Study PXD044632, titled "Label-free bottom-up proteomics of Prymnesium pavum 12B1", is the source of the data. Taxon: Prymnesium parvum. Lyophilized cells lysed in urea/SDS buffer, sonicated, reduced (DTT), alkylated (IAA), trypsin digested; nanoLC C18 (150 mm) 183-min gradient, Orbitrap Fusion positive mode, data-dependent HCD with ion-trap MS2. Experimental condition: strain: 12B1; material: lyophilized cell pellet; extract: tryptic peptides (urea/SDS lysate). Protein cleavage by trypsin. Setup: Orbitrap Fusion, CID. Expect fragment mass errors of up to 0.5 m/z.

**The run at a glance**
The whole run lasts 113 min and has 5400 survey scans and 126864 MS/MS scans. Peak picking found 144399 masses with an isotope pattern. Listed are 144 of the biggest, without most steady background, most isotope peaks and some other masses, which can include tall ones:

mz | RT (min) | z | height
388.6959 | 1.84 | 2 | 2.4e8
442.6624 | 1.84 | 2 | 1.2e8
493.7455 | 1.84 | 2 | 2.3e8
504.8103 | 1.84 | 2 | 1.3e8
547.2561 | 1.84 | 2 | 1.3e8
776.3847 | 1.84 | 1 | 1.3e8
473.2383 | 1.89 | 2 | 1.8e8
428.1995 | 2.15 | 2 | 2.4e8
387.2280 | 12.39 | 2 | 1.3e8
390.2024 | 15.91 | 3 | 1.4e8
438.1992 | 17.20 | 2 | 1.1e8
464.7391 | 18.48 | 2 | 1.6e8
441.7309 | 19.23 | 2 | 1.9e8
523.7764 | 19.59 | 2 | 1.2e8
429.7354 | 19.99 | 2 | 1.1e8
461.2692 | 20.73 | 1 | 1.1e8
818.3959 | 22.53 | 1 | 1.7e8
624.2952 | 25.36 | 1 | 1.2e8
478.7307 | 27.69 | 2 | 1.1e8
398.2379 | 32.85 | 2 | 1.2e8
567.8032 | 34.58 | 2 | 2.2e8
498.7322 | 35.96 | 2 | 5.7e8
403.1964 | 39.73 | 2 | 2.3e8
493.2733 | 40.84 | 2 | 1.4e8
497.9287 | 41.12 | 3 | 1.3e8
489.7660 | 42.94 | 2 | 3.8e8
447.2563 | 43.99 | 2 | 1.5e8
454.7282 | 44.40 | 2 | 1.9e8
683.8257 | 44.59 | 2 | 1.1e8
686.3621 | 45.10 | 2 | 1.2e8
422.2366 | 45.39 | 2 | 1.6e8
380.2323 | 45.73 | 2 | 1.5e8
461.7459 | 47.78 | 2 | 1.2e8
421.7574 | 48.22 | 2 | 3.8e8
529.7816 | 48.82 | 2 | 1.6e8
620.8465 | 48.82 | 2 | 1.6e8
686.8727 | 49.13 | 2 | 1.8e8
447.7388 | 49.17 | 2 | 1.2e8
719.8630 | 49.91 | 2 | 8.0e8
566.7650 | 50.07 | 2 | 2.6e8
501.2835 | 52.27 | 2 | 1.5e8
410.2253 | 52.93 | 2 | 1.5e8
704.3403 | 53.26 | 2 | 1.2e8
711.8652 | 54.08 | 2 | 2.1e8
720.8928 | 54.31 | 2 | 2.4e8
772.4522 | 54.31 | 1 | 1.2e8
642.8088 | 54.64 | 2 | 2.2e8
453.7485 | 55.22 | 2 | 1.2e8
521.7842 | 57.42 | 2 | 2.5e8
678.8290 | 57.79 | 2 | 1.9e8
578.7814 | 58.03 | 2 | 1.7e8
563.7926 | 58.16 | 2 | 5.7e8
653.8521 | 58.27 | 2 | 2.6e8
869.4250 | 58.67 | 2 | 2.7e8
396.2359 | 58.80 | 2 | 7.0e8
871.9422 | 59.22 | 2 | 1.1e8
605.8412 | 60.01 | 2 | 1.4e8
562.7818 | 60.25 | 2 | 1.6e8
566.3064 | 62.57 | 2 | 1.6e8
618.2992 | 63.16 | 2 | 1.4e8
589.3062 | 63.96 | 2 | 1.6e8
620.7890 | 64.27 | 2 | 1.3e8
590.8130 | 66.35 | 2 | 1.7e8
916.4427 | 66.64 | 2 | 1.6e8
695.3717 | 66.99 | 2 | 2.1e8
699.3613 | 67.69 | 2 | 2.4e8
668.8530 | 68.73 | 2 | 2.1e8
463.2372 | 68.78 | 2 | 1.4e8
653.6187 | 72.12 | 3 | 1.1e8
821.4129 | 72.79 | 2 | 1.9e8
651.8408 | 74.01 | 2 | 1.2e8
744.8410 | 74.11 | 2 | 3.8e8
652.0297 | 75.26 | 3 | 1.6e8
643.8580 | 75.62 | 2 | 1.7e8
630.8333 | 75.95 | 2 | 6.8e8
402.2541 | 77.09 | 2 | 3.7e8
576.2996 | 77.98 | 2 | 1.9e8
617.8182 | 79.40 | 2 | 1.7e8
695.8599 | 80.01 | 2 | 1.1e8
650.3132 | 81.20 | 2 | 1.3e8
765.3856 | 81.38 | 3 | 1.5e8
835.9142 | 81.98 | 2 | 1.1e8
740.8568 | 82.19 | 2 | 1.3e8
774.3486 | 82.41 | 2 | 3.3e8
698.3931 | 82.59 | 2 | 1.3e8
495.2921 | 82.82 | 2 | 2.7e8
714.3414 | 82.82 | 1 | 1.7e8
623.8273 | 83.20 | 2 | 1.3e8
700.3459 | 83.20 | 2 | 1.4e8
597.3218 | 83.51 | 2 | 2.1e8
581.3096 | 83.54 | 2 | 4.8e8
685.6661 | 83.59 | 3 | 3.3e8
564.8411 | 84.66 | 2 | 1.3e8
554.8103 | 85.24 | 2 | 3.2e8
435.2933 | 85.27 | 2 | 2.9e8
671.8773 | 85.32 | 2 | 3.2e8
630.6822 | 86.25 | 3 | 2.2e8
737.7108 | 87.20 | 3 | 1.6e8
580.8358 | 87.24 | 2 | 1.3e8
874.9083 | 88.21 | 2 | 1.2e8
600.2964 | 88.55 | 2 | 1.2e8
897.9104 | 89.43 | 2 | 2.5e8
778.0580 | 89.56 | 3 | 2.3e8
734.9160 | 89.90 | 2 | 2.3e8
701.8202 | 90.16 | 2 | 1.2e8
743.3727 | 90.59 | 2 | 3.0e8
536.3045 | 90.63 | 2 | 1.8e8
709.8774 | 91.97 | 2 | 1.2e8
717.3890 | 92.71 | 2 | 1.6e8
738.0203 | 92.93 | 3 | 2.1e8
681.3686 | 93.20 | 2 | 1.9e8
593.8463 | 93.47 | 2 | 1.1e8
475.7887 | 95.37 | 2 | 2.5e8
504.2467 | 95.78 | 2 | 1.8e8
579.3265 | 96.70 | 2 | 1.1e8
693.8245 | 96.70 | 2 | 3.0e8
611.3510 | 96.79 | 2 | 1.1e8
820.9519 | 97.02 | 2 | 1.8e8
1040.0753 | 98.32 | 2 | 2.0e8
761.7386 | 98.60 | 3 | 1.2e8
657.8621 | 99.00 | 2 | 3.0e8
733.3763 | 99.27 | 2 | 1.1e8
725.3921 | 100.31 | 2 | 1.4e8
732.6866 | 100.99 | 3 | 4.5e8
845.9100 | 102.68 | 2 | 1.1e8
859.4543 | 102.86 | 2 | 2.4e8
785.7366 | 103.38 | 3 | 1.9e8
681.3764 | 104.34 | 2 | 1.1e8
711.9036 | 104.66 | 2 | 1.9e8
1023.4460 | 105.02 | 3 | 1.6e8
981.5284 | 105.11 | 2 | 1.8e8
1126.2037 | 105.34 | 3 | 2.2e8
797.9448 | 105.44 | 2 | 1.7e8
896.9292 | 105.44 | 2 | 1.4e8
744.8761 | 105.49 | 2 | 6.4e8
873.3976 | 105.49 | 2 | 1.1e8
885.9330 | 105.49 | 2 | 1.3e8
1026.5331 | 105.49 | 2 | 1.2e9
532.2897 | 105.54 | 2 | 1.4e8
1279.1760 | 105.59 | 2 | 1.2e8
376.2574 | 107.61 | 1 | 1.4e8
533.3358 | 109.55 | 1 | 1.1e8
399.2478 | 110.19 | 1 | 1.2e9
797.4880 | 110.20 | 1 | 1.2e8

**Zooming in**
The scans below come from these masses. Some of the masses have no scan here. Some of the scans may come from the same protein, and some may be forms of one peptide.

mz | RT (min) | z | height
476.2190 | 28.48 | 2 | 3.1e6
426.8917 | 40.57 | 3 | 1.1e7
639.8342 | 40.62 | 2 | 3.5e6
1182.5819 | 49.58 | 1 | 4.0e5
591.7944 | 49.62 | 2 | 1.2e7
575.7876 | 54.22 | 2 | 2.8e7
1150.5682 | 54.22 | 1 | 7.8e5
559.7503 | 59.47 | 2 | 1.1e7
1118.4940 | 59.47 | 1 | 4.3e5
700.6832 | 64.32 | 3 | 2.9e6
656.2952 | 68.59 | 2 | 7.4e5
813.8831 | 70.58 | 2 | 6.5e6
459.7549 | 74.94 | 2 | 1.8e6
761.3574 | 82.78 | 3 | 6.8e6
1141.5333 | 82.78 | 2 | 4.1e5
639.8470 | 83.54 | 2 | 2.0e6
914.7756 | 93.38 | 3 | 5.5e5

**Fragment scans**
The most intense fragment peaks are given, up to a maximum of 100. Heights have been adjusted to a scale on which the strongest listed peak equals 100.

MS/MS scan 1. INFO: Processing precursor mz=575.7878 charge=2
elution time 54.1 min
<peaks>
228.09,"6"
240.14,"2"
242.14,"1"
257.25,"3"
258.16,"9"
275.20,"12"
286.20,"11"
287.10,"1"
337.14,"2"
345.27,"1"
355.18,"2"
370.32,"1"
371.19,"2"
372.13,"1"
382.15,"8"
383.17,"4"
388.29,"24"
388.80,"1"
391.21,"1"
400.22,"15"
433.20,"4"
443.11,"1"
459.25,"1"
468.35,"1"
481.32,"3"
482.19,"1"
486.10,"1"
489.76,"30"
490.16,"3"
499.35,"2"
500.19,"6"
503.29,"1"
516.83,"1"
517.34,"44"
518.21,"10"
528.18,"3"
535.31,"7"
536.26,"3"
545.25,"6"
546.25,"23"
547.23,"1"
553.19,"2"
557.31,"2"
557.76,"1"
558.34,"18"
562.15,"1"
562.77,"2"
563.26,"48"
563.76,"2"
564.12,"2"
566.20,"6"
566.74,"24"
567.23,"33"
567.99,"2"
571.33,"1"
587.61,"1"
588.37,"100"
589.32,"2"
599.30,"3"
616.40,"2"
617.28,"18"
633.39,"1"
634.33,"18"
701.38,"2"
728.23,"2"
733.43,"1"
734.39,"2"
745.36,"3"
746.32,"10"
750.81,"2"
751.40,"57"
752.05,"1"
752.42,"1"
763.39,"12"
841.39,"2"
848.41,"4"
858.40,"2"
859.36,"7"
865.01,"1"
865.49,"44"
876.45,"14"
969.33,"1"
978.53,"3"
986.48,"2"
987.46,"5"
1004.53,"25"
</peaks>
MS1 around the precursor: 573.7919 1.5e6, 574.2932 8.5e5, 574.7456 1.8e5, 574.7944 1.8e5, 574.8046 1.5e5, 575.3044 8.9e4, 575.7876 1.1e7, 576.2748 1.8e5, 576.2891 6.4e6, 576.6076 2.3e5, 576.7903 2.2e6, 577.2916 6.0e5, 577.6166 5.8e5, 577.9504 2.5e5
Fragment ions:
- 257.25: y2-H2O
- 258.16: a3 or y2-NH3
- 275.20: y2
- 286.20: b3
- 382.15: b4-H2O
- 388.29: y3
- 400.22: b4
- 433.20: y7++
- 489.76: y8++
- 517.34: y4
- 518.21: y4 M+1
- 535.31: a5
- 545.25: b5-H2O
- 546.25: b5-NH3
- 547.23: b5-NH3 M+1
- 563.26: b5
- 567.23: prec-H2O++
- 588.37: y5
- 589.32: y5 M+1
- 617.28: b6-NH3
- 634.33: b6
- 734.39: y6-NH3
- 745.36: b7-H2O
- 746.32: b7-NH3
- 751.40: y6
- 763.39: b7
- 858.40: b8-H2O
- 859.36: b8-NH3
- 865.49: y7
- 876.45: b8
- 978.53: y8
- 986.48: b9-H2O
- 987.46: b9-NH3
- 1004.53: b9
ID: GDLNYAEIQK (almost certain)
Source protein: ADF-H domain-containing protein (AB1Y20_012498, A0AB34ILJ6)

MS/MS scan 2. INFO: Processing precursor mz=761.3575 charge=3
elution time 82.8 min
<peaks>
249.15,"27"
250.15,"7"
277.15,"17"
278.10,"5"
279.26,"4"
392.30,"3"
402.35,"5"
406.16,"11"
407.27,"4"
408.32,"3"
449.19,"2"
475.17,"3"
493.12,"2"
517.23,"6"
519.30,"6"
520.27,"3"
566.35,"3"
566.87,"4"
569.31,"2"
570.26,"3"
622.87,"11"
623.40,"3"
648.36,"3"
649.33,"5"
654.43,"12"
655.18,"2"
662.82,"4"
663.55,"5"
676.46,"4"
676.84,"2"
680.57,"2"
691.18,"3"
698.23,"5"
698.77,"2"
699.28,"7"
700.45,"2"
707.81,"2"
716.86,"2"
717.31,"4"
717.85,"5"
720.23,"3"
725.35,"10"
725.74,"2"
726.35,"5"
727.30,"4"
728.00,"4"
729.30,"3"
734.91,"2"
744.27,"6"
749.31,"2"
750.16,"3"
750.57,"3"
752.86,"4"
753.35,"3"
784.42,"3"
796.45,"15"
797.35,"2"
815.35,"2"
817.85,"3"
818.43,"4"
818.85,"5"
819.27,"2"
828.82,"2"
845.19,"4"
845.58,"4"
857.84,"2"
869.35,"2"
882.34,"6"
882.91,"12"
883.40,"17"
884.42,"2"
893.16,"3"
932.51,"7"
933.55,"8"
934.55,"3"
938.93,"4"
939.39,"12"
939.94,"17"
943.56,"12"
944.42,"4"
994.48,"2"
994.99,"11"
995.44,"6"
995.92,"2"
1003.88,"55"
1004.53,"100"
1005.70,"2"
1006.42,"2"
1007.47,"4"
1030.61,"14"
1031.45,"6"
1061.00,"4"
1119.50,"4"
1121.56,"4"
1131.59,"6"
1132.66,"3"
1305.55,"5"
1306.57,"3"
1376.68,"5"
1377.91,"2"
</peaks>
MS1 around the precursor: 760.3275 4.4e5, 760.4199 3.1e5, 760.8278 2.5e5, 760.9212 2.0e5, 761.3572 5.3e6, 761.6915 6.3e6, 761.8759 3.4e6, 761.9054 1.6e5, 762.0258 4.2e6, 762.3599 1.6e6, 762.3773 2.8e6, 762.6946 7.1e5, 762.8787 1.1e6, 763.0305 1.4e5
Fragment ions:
- 249.15: a2
- 277.15: b2
- 406.16: b3
- 407.27: b3 M+1
- 519.30: b4
- 569.31: y5
- 648.36: b5
- 698.23: y6
- 749.31: b6
- 817.85: y15++
- 932.51: y8
- 939.39: y17++
- 1003.88: y18++
ID: YIEIETTGEKGESFESFTSK (almost certain)
Source protein: ADF-H domain-containing protein (AB1Y20_012498, A0AB34ILJ6)

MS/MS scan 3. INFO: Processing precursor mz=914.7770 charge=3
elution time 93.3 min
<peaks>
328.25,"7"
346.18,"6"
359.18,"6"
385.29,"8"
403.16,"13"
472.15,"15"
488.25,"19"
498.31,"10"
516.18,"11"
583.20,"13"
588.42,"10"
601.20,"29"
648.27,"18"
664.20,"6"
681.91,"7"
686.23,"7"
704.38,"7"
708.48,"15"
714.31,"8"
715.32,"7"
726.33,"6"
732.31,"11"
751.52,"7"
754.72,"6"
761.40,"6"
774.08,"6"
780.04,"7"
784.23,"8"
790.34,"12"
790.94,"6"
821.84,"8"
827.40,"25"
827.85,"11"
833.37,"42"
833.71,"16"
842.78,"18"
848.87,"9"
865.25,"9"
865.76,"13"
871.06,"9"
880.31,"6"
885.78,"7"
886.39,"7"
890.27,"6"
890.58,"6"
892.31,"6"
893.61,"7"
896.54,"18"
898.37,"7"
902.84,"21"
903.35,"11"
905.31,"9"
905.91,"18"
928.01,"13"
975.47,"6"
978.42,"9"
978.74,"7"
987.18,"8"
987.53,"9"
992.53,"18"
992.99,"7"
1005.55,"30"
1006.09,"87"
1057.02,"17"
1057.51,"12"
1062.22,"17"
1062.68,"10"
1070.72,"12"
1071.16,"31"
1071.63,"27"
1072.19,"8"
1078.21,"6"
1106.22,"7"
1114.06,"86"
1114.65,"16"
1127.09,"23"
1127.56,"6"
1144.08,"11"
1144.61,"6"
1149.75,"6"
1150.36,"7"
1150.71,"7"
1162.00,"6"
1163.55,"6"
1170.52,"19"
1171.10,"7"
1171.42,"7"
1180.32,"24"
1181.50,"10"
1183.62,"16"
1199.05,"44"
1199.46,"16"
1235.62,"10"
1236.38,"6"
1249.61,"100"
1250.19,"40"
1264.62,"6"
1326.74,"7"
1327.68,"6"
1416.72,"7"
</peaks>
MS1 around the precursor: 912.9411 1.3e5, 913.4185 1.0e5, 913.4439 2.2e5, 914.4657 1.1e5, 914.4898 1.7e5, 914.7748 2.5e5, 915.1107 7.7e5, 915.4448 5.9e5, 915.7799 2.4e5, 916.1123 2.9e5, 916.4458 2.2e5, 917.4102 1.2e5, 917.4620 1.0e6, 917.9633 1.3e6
Relative to scan 1, this peptide measures about 1591.75 Da heavier. The peaks in common include scan 1's y5, y6 and y8.
Fragment ions:
- 328.25: b3-H2O
- 346.18: b3
- 403.16: b4
- 488.25: a5
- 498.31: b5-H2O
- 516.18: b5
- 588.42: y5
- 704.38: y12++
- 751.52: y6
- 790.34: y14++
- 833.37: y22+++
- 928.01: y16++
- 978.42: y8
- 987.53: b18-H2O++
- 992.53: y17++
- 1057.02: y18++
- 1078.21: b19++
- 1150.71: y10
- 1163.55: b10
- 1170.52: y20++
- 1199.05: y21++
- 1249.61: y22++
ID: MLTGINEEFQATEKGDLNYAEIQK (almost certain)
Source protein: ADF-H domain-containing protein (AB1Y20_012498, A0AB34ILJ6)

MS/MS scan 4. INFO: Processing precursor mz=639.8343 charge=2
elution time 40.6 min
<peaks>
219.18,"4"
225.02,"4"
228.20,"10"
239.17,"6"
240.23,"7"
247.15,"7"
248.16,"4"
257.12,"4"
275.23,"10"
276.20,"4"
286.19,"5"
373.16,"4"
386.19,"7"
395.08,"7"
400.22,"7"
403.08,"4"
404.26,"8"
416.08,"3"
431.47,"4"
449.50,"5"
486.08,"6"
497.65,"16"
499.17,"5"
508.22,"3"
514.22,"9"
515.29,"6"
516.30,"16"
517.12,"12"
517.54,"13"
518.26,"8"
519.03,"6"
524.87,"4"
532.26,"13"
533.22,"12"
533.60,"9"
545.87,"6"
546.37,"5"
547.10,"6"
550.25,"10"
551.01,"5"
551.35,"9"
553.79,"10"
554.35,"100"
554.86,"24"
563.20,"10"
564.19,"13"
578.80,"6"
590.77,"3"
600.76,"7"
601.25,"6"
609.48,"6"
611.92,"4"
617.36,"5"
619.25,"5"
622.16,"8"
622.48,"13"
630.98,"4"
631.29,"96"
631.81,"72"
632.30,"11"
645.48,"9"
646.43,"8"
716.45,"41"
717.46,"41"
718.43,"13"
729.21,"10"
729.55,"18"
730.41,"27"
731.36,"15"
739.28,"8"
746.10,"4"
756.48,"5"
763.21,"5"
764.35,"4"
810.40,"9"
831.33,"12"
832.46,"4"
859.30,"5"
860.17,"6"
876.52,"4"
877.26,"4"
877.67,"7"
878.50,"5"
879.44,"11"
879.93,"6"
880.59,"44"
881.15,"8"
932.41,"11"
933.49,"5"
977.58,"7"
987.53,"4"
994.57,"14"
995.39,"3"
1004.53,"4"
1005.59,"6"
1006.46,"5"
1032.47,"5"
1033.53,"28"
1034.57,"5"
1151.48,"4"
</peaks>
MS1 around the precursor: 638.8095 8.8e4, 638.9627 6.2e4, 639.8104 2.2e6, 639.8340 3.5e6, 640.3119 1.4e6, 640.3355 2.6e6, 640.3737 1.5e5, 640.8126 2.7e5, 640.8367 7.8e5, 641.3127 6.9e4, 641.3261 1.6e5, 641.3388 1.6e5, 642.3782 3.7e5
Against scan 1, this peptide measures about 128.09 Da heavier. Recurring here: that scan's b3, b4, b5, b7, b8 and b9. Moved by the same mass: that scan's y2 to 403.08 (y3 here), y3 to 516.30 (y4 here), y4 to 645.48 (y5 here), y5 to 716.45 (y6 here), y6 to 879.44 (y7 here).
Fragment ions:
- 257.12: y2-H2O
- 275.23: y2
- 286.19: b3
- 386.19: y3-NH3
- 400.22: b4
- 403.08: y3
- 516.30: y4
- 553.79: y9++
- 563.20: b5
- 631.29: prec-H2O++
- 631.81: prec-NH3++
- 645.48: y5
- 716.45: y6
- 763.21: b7
- 859.30: b8-NH3
- 876.52: b8
- 879.44: y7
- 1004.53: b9
ID: GDLNYAEIQKK (almost certain)
Source protein: ADF-H domain-containing protein (AB1Y20_012498, A0AB34ILJ6)

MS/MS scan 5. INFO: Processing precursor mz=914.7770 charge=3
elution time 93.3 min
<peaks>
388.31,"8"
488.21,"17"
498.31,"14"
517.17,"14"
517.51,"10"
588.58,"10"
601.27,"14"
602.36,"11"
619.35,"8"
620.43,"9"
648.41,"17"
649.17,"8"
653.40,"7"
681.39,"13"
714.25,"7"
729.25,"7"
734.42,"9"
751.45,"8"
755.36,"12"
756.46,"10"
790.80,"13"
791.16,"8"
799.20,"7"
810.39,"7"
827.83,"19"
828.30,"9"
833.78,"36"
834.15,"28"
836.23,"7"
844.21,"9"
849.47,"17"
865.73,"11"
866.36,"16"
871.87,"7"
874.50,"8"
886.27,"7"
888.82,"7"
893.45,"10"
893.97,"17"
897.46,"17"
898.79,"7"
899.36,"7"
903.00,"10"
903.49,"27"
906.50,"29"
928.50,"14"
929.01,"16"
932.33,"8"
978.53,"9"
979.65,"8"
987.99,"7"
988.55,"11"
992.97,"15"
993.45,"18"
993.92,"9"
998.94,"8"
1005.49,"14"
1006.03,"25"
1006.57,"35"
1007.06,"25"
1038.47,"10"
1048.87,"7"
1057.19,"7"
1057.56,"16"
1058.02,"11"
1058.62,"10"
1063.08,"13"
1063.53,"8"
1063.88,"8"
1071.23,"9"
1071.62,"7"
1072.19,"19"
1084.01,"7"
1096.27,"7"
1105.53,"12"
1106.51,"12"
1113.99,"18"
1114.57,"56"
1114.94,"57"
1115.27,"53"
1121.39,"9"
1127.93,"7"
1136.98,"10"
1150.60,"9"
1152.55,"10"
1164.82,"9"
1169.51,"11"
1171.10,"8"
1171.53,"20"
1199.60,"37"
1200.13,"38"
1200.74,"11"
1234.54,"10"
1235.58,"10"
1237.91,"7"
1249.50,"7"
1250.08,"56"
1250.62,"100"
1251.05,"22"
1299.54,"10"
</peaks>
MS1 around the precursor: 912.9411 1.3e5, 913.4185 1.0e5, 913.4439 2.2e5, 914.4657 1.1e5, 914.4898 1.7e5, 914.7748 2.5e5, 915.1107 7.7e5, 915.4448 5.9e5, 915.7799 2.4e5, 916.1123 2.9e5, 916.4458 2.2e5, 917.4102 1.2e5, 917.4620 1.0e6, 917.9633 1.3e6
The same precursor as scan 3 and at about the same time. The peaks in common include scan 3's y6, y8, y10, y14++, y18++, y22++ and y22+++.
Fragment ions:
- 388.31: y3
- 498.31: b5-H2O
- 517.17: y4
- 734.42: y6-NH3
- 751.45: y6
- 790.80: y14++
- 833.78: y22+++
- 978.53: y8
- 979.65: y8 M+1
- 1057.19: y18++
- 1113.99: y19++ or b20++
- 1150.60: y10
- 1234.54: b11 or b22++
- 1250.08: y22++
ID: MLTGINEEFQATEKGDLNYAEIQK (highly likely)
Source protein: ADF-H domain-containing protein (AB1Y20_012498, A0AB34ILJ6)

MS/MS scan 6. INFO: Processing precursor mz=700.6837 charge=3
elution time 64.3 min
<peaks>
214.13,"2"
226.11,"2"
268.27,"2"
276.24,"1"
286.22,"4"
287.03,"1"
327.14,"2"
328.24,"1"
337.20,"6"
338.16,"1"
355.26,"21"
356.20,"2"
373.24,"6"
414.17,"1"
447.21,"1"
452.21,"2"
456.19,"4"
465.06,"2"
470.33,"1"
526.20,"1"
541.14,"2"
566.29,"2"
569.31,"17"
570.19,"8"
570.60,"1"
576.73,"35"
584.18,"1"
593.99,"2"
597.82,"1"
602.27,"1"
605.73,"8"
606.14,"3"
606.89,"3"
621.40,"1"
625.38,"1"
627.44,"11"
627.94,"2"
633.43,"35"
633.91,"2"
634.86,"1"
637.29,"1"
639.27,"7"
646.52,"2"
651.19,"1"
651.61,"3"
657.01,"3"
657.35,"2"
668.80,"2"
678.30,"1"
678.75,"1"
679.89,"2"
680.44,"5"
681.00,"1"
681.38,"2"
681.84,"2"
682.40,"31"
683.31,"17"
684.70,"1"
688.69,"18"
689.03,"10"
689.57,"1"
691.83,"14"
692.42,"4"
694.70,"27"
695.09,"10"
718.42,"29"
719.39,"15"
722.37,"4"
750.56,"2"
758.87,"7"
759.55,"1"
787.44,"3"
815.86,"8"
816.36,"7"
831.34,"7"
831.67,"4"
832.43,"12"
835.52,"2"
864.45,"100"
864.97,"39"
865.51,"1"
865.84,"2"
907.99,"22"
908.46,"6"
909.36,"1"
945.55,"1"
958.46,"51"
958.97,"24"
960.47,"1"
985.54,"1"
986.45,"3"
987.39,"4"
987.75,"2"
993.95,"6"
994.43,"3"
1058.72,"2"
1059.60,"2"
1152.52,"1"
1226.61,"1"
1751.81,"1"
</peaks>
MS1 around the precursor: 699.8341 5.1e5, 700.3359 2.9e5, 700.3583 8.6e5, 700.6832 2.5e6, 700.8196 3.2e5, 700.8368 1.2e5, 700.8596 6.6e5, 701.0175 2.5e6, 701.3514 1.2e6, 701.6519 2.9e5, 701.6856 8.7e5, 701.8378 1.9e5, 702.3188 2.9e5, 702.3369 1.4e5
Fragment ions: -
ID: not identified

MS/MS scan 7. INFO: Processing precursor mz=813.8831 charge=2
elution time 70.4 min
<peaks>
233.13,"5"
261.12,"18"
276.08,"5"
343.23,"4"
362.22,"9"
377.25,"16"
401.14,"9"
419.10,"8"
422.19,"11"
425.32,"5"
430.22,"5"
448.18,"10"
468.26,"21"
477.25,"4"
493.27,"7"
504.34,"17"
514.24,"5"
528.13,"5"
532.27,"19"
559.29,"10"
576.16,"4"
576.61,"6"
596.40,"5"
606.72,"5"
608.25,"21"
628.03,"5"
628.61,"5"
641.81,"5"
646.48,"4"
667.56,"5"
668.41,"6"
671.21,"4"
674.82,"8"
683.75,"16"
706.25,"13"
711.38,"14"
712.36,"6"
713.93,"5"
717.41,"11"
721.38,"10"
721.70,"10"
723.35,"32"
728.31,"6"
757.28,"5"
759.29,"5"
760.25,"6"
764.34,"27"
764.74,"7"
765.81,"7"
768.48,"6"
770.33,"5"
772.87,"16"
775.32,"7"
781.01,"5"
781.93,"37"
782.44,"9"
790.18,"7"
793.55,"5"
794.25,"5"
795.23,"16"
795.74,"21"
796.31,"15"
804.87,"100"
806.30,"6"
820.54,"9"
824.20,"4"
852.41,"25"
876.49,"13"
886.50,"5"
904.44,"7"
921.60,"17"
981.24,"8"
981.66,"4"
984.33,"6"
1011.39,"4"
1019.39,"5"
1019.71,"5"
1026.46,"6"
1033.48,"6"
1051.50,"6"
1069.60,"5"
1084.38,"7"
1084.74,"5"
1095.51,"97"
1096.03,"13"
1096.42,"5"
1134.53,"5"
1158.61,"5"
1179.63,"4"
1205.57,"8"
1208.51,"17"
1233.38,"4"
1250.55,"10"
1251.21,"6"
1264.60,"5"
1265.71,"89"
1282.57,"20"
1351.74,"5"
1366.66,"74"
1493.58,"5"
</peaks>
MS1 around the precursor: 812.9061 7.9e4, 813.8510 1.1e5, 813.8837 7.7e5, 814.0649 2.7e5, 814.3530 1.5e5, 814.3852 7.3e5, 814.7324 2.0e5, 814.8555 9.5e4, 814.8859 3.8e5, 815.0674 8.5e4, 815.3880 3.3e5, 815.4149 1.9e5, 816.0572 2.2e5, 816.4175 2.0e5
Fragment ions:
- 233.13: a2
- 261.12: b2
- 276.08: y2
- 362.22: b3
- 377.25: y3
- 401.14: b4-H2O
- 419.10: b4
- 430.22: y4-H2O
- 448.18: y4
- 504.34: a5
- 514.24: b5-H2O
- 532.27: b5
- 559.29: y5-NH3
- 576.16: y5
- 683.75: y12++
- 706.25: y6-NH3
- 723.35: y6
- 757.28: b7-H2O
- 775.32: b7
- 804.87: prec-H2O++
- 852.41: y7
- 904.44: b8
- 1033.48: b9-H2O
- 1051.50: b9
- 1095.51: y9
- 1179.63: b10
- 1208.51: y10
- 1250.55: b11
- 1265.71: y11
- 1351.74: b12
- 1366.66: y12
ID: M[Oxidation]LTGINEEFQATEK (almost certain)
Source protein: ADF-H domain-containing protein (AB1Y20_012498, A0AB34ILJ6)

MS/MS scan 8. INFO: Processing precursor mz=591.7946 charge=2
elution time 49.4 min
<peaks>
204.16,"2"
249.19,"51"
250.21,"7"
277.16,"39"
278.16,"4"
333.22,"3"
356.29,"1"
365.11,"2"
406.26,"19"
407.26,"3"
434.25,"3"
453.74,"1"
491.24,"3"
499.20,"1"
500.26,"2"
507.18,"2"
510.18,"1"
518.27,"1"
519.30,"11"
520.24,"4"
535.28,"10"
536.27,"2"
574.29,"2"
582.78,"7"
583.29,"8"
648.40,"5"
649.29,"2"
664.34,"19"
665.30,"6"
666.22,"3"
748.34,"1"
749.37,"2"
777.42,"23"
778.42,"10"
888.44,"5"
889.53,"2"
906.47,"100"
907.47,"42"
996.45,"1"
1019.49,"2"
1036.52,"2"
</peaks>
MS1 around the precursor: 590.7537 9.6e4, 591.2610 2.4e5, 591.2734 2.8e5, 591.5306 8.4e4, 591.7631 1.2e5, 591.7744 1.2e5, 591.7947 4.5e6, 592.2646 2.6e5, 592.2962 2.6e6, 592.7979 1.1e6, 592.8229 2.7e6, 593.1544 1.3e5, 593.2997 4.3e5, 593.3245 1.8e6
Compared with scan 2, this peptide measures about 1099.48 Da lighter. Shared peaks include scan 2's b2, b3, b4, b5 and b6.
Fragment ions:
- 249.19: a2
- 277.16: b2
- 333.22: y3
- 406.26: b3
- 407.26: b3 M+1
- 434.25: y4
- 491.24: a4
- 519.30: b4
- 520.24: b4 M+1
- 535.28: y5
- 536.27: y5 M+1
- 582.78: prec-H2O++
- 648.40: b5
- 649.29: b5 M+1
- 664.34: y6
- 665.30: y6 M+1
- 749.37: b6
- 777.42: y7
- 778.42: y7 M+1
- 888.44: y8-H2O
- 906.47: y8
- 1036.52: b9
ID: YIEIETTGEK (almost certain)
Source protein: ADF-H domain-containing protein (AB1Y20_012498, A0AB34ILJ6)

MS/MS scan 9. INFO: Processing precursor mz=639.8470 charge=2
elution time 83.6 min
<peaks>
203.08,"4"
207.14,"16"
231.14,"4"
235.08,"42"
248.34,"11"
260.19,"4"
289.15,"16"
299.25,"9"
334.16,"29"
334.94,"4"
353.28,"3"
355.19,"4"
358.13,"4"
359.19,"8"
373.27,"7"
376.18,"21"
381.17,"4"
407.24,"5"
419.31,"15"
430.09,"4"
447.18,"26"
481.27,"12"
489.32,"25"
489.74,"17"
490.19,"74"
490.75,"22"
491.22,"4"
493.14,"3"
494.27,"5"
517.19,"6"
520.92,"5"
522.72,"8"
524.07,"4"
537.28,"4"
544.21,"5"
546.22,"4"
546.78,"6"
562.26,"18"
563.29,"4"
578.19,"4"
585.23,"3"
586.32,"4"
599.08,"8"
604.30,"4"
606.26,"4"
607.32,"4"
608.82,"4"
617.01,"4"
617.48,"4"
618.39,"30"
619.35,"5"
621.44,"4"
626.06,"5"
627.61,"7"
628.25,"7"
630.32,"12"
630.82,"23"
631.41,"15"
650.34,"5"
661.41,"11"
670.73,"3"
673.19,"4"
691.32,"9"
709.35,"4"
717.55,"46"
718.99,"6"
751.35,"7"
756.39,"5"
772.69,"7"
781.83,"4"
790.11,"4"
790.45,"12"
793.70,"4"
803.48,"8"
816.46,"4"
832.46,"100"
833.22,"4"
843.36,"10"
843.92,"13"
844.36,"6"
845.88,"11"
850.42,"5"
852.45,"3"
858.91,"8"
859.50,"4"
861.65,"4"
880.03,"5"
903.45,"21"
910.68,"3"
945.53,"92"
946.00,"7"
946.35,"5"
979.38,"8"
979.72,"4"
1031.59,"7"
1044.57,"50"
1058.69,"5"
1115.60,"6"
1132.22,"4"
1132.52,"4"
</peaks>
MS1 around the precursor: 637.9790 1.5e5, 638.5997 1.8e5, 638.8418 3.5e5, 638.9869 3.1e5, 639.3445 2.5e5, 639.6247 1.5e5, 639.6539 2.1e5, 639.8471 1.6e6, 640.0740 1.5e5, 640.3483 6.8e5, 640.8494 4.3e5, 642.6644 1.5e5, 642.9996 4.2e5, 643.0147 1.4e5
Fragment ions:
- 207.14: a2
- 231.14: y2-NH3
- 235.08: b2
- 248.34: y2
- 334.16: b3
- 359.19: y3-NH3 or y6++
- 376.18: y3
- 419.31: a4
- 447.18: b4
- 489.32: y4
- 522.72: y9++
- 544.21: b5-H2O
- 562.26: b5
- 563.29: b5 M+1
- 618.39: y5
- 619.35: y5 M+1
- 630.82: prec-H2O++
- 661.41: b6
- 717.55: y6
- 790.45: b7
- 832.46: y7
- 903.45: b8
- 945.53: y8
- 1031.59: b9
- 1044.57: y9
- 1132.52: b10
ID: YAVLDVEIQTK (almost certain)
Source protein: ADF-H domain-containing protein (AB1Y20_012498, A0AB34ILJ6)

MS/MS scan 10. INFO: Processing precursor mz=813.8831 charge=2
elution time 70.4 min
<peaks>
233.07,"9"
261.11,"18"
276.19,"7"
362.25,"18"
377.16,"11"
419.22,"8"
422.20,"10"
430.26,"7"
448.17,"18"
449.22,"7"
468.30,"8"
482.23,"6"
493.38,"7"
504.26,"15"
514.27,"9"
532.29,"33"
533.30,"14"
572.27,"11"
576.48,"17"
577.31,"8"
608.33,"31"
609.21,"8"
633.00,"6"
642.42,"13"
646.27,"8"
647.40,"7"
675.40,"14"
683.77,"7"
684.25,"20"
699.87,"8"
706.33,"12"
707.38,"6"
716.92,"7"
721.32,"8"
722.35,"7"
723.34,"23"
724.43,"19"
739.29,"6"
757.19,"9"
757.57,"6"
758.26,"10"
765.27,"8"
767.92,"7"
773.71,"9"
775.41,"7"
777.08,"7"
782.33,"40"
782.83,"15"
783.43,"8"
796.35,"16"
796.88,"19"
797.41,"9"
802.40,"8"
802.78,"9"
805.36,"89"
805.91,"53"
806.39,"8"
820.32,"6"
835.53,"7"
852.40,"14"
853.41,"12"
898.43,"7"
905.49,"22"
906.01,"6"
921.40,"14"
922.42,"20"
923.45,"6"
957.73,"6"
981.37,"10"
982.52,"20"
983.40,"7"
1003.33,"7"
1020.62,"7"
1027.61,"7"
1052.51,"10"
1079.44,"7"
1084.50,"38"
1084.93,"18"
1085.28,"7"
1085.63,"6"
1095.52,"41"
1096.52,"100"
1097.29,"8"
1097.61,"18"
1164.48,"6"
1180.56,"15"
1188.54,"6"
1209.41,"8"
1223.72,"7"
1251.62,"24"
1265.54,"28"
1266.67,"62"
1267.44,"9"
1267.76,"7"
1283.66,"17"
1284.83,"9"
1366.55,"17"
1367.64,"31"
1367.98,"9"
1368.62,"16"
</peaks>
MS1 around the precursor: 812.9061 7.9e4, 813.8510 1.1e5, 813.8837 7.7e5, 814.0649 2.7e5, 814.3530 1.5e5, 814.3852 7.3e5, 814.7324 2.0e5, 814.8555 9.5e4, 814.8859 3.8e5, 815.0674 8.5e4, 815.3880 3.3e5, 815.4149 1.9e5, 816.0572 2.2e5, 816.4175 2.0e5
Same precursor as scan 7 and at about the same time. Shared peaks include scan 7's y3, y4, y6, y7, y9, y11, y12 and y12++.
Fragment ions:
- 233.07: a2
- 261.11: b2
- 276.19: y2
- 362.25: b3
- 377.16: y3
- 419.22: b4
- 430.26: y4-H2O
- 448.17: y4
- 449.22: y4 M+1
- 504.26: a5
- 514.27: b5-H2O
- 532.29: b5
- 533.30: b5 M+1
- 646.27: b6
- 683.77: y12++
- 706.33: y6-NH3
- 707.38: y6-NH3 M+1
- 723.34: y6
- 758.26: b7-NH3
- 775.41: b7
- 805.36: prec-H2O++
- 852.40: y7
- 981.37: y8
- 1095.52: y9
- 1265.54: y11
- 1366.55: y12
ID: M[Oxidation]LTGINEEFQATEK (almost certain)
Source protein: ADF-H domain-containing protein (AB1Y20_012498, A0AB34ILJ6)

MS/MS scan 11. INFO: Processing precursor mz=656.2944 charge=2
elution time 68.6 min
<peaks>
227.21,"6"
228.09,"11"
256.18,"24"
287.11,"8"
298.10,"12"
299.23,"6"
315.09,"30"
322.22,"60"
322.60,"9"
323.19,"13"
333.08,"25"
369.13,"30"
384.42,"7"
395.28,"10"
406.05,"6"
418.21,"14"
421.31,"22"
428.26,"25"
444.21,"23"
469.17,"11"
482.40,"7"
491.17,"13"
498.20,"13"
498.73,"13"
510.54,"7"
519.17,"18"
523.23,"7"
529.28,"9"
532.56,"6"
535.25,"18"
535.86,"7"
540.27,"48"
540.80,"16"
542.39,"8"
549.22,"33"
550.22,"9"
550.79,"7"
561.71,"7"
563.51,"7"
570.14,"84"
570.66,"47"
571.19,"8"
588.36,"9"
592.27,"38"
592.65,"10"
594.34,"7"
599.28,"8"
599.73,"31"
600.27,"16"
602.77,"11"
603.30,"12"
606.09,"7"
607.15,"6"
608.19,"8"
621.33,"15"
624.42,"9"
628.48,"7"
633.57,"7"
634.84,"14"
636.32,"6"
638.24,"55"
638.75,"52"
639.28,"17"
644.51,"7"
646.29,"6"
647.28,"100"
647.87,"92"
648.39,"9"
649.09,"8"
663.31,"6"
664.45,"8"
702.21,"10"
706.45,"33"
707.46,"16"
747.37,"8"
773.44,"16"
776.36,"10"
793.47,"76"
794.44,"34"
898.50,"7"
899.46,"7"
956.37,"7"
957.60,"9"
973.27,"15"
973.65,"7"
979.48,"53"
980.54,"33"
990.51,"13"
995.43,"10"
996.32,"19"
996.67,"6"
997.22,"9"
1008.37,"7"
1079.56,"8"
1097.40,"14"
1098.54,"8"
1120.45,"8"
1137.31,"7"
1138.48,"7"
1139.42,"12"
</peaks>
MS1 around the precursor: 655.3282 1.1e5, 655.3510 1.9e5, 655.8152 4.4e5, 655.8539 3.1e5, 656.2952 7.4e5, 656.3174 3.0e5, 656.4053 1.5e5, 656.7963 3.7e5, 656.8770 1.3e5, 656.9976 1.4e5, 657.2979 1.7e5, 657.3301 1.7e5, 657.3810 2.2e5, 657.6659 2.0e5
Fragment ions:
- 315.09: b3-H2O
- 322.22: y2
- 333.08: b3
- 421.31: y3
- 491.17: a4
- 519.17: b4
- 535.25: y4
- 570.14: y9++
- 592.27: y5
- 647.28: prec-H2O++
- 702.21: b6-H2O
- 706.45: y6
- 707.46: y6 M+1
- 776.36: y7-NH3
- 793.47: y7
- 794.44: y7 M+1
- 979.48: y8
- 980.54: y8 M+1
- 990.51: b9
- 1120.45: b10-NH3
- 1139.42: y9
ID: ATC[Carbamidomethyl]WSNGNVFR (almost certain)
Source protein: BSD domain-containing protein (AB1Y20_009039, A0AB34K322)

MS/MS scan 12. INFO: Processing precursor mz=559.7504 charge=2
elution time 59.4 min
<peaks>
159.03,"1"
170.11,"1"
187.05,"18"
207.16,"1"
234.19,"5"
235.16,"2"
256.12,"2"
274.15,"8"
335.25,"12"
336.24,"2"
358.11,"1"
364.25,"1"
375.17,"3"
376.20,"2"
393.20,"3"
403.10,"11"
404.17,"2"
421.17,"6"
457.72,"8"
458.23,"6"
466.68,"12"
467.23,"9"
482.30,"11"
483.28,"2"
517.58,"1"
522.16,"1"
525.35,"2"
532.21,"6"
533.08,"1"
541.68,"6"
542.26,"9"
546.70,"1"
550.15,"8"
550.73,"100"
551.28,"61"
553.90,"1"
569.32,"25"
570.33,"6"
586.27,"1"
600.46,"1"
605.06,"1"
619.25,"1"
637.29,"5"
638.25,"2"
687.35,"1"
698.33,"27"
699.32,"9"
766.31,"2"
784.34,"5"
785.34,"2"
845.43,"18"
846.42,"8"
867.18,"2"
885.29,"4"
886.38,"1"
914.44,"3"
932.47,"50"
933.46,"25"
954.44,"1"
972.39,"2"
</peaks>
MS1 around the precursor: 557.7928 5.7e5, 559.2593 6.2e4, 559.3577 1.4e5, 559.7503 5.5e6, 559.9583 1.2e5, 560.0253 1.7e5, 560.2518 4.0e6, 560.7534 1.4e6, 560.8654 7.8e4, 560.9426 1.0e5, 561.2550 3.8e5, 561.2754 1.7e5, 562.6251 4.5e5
Compared with scan 2, the neutral mass is about 1163.56 Da lighter. Recurring here: scan 2's y5, y6 and y8.
Fragment ions:
- 187.05: b2
- 234.19: y2
- 256.12: b3-H2O
- 274.15: b3
- 335.25: y3
- 393.20: a4
- 403.10: b4-H2O
- 404.17: b4-H2O M+1
- 421.17: b4
- 457.72: y8-H2O++
- 466.68: y8++
- 482.30: y4
- 483.28: y4 M+1
- 532.21: b5-H2O
- 533.08: b5-H2O M+1
- 550.15: b5
- 550.73: prec-H2O++
- 569.32: y5
- 570.33: y5 M+1
- 637.29: b6
- 638.25: b6 M+1
- 698.33: y6
- 699.32: y6 M+1
- 766.31: b7-H2O
- 784.34: b7
- 785.34: b7 M+1
- 845.43: y7
- 846.42: y7 M+1
- 885.29: b8
- 886.38: b8 M+1
- 914.44: y8-H2O
- 932.47: y8
- 933.46: y8 M+1
ID: GESFESFTSK (almost certain)
Source protein: ADF-H domain-containing protein (AB1Y20_012498, A0AB34ILJ6)

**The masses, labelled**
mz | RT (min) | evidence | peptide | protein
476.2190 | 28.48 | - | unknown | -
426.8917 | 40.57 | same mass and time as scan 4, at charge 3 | GDLNYAEIQKK | ADF-H domain-containing protein (A0AB34ILJ6)
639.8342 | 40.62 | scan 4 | GDLNYAEIQKK | ADF-H domain-containing protein (A0AB34ILJ6)
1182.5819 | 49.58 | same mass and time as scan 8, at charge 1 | YIEIETTGEK | ADF-H domain-containing protein (A0AB34ILJ6)
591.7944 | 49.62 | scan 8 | YIEIETTGEK | ADF-H domain-containing protein (A0AB34ILJ6)
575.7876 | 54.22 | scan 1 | GDLNYAEIQK | ADF-H domain-containing protein (A0AB34ILJ6)
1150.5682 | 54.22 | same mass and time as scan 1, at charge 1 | GDLNYAEIQK | ADF-H domain-containing protein (A0AB34ILJ6)
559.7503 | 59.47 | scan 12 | GESFESFTSK | ADF-H domain-containing protein (A0AB34ILJ6)
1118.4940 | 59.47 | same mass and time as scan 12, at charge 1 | GESFESFTSK | ADF-H domain-containing protein (A0AB34ILJ6)
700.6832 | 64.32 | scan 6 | unknown | -
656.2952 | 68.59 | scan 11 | ATC[Carbamidomethyl]WSNGNVFR | BSD domain-containing protein (A0AB34K322)
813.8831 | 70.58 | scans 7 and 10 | M[Oxidation]LTGINEEFQATEK | ADF-H domain-containing protein (A0AB34ILJ6)
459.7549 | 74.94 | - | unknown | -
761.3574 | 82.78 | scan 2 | YIEIETTGEKGESFESFTSK | ADF-H domain-containing protein (A0AB34ILJ6)
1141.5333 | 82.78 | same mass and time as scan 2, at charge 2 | YIEIETTGEKGESFESFTSK | ADF-H domain-containing protein (A0AB34ILJ6)
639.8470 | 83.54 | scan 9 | YAVLDVEIQTK | ADF-H domain-containing protein (A0AB34ILJ6)
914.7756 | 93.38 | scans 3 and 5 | MLTGINEEFQATEKGDLNYAEIQK | ADF-H domain-containing protein (A0AB34ILJ6)

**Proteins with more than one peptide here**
- Scans 1, 2, 3, 4, 5, 7, 8, 9, 10 and 12: 8 peptides of ADF-H domain-containing protein (AB1Y20_012498, A0AB34ILJ6). These scans cover residues 50-69, 77-87 and 123-147 of its 151 residues.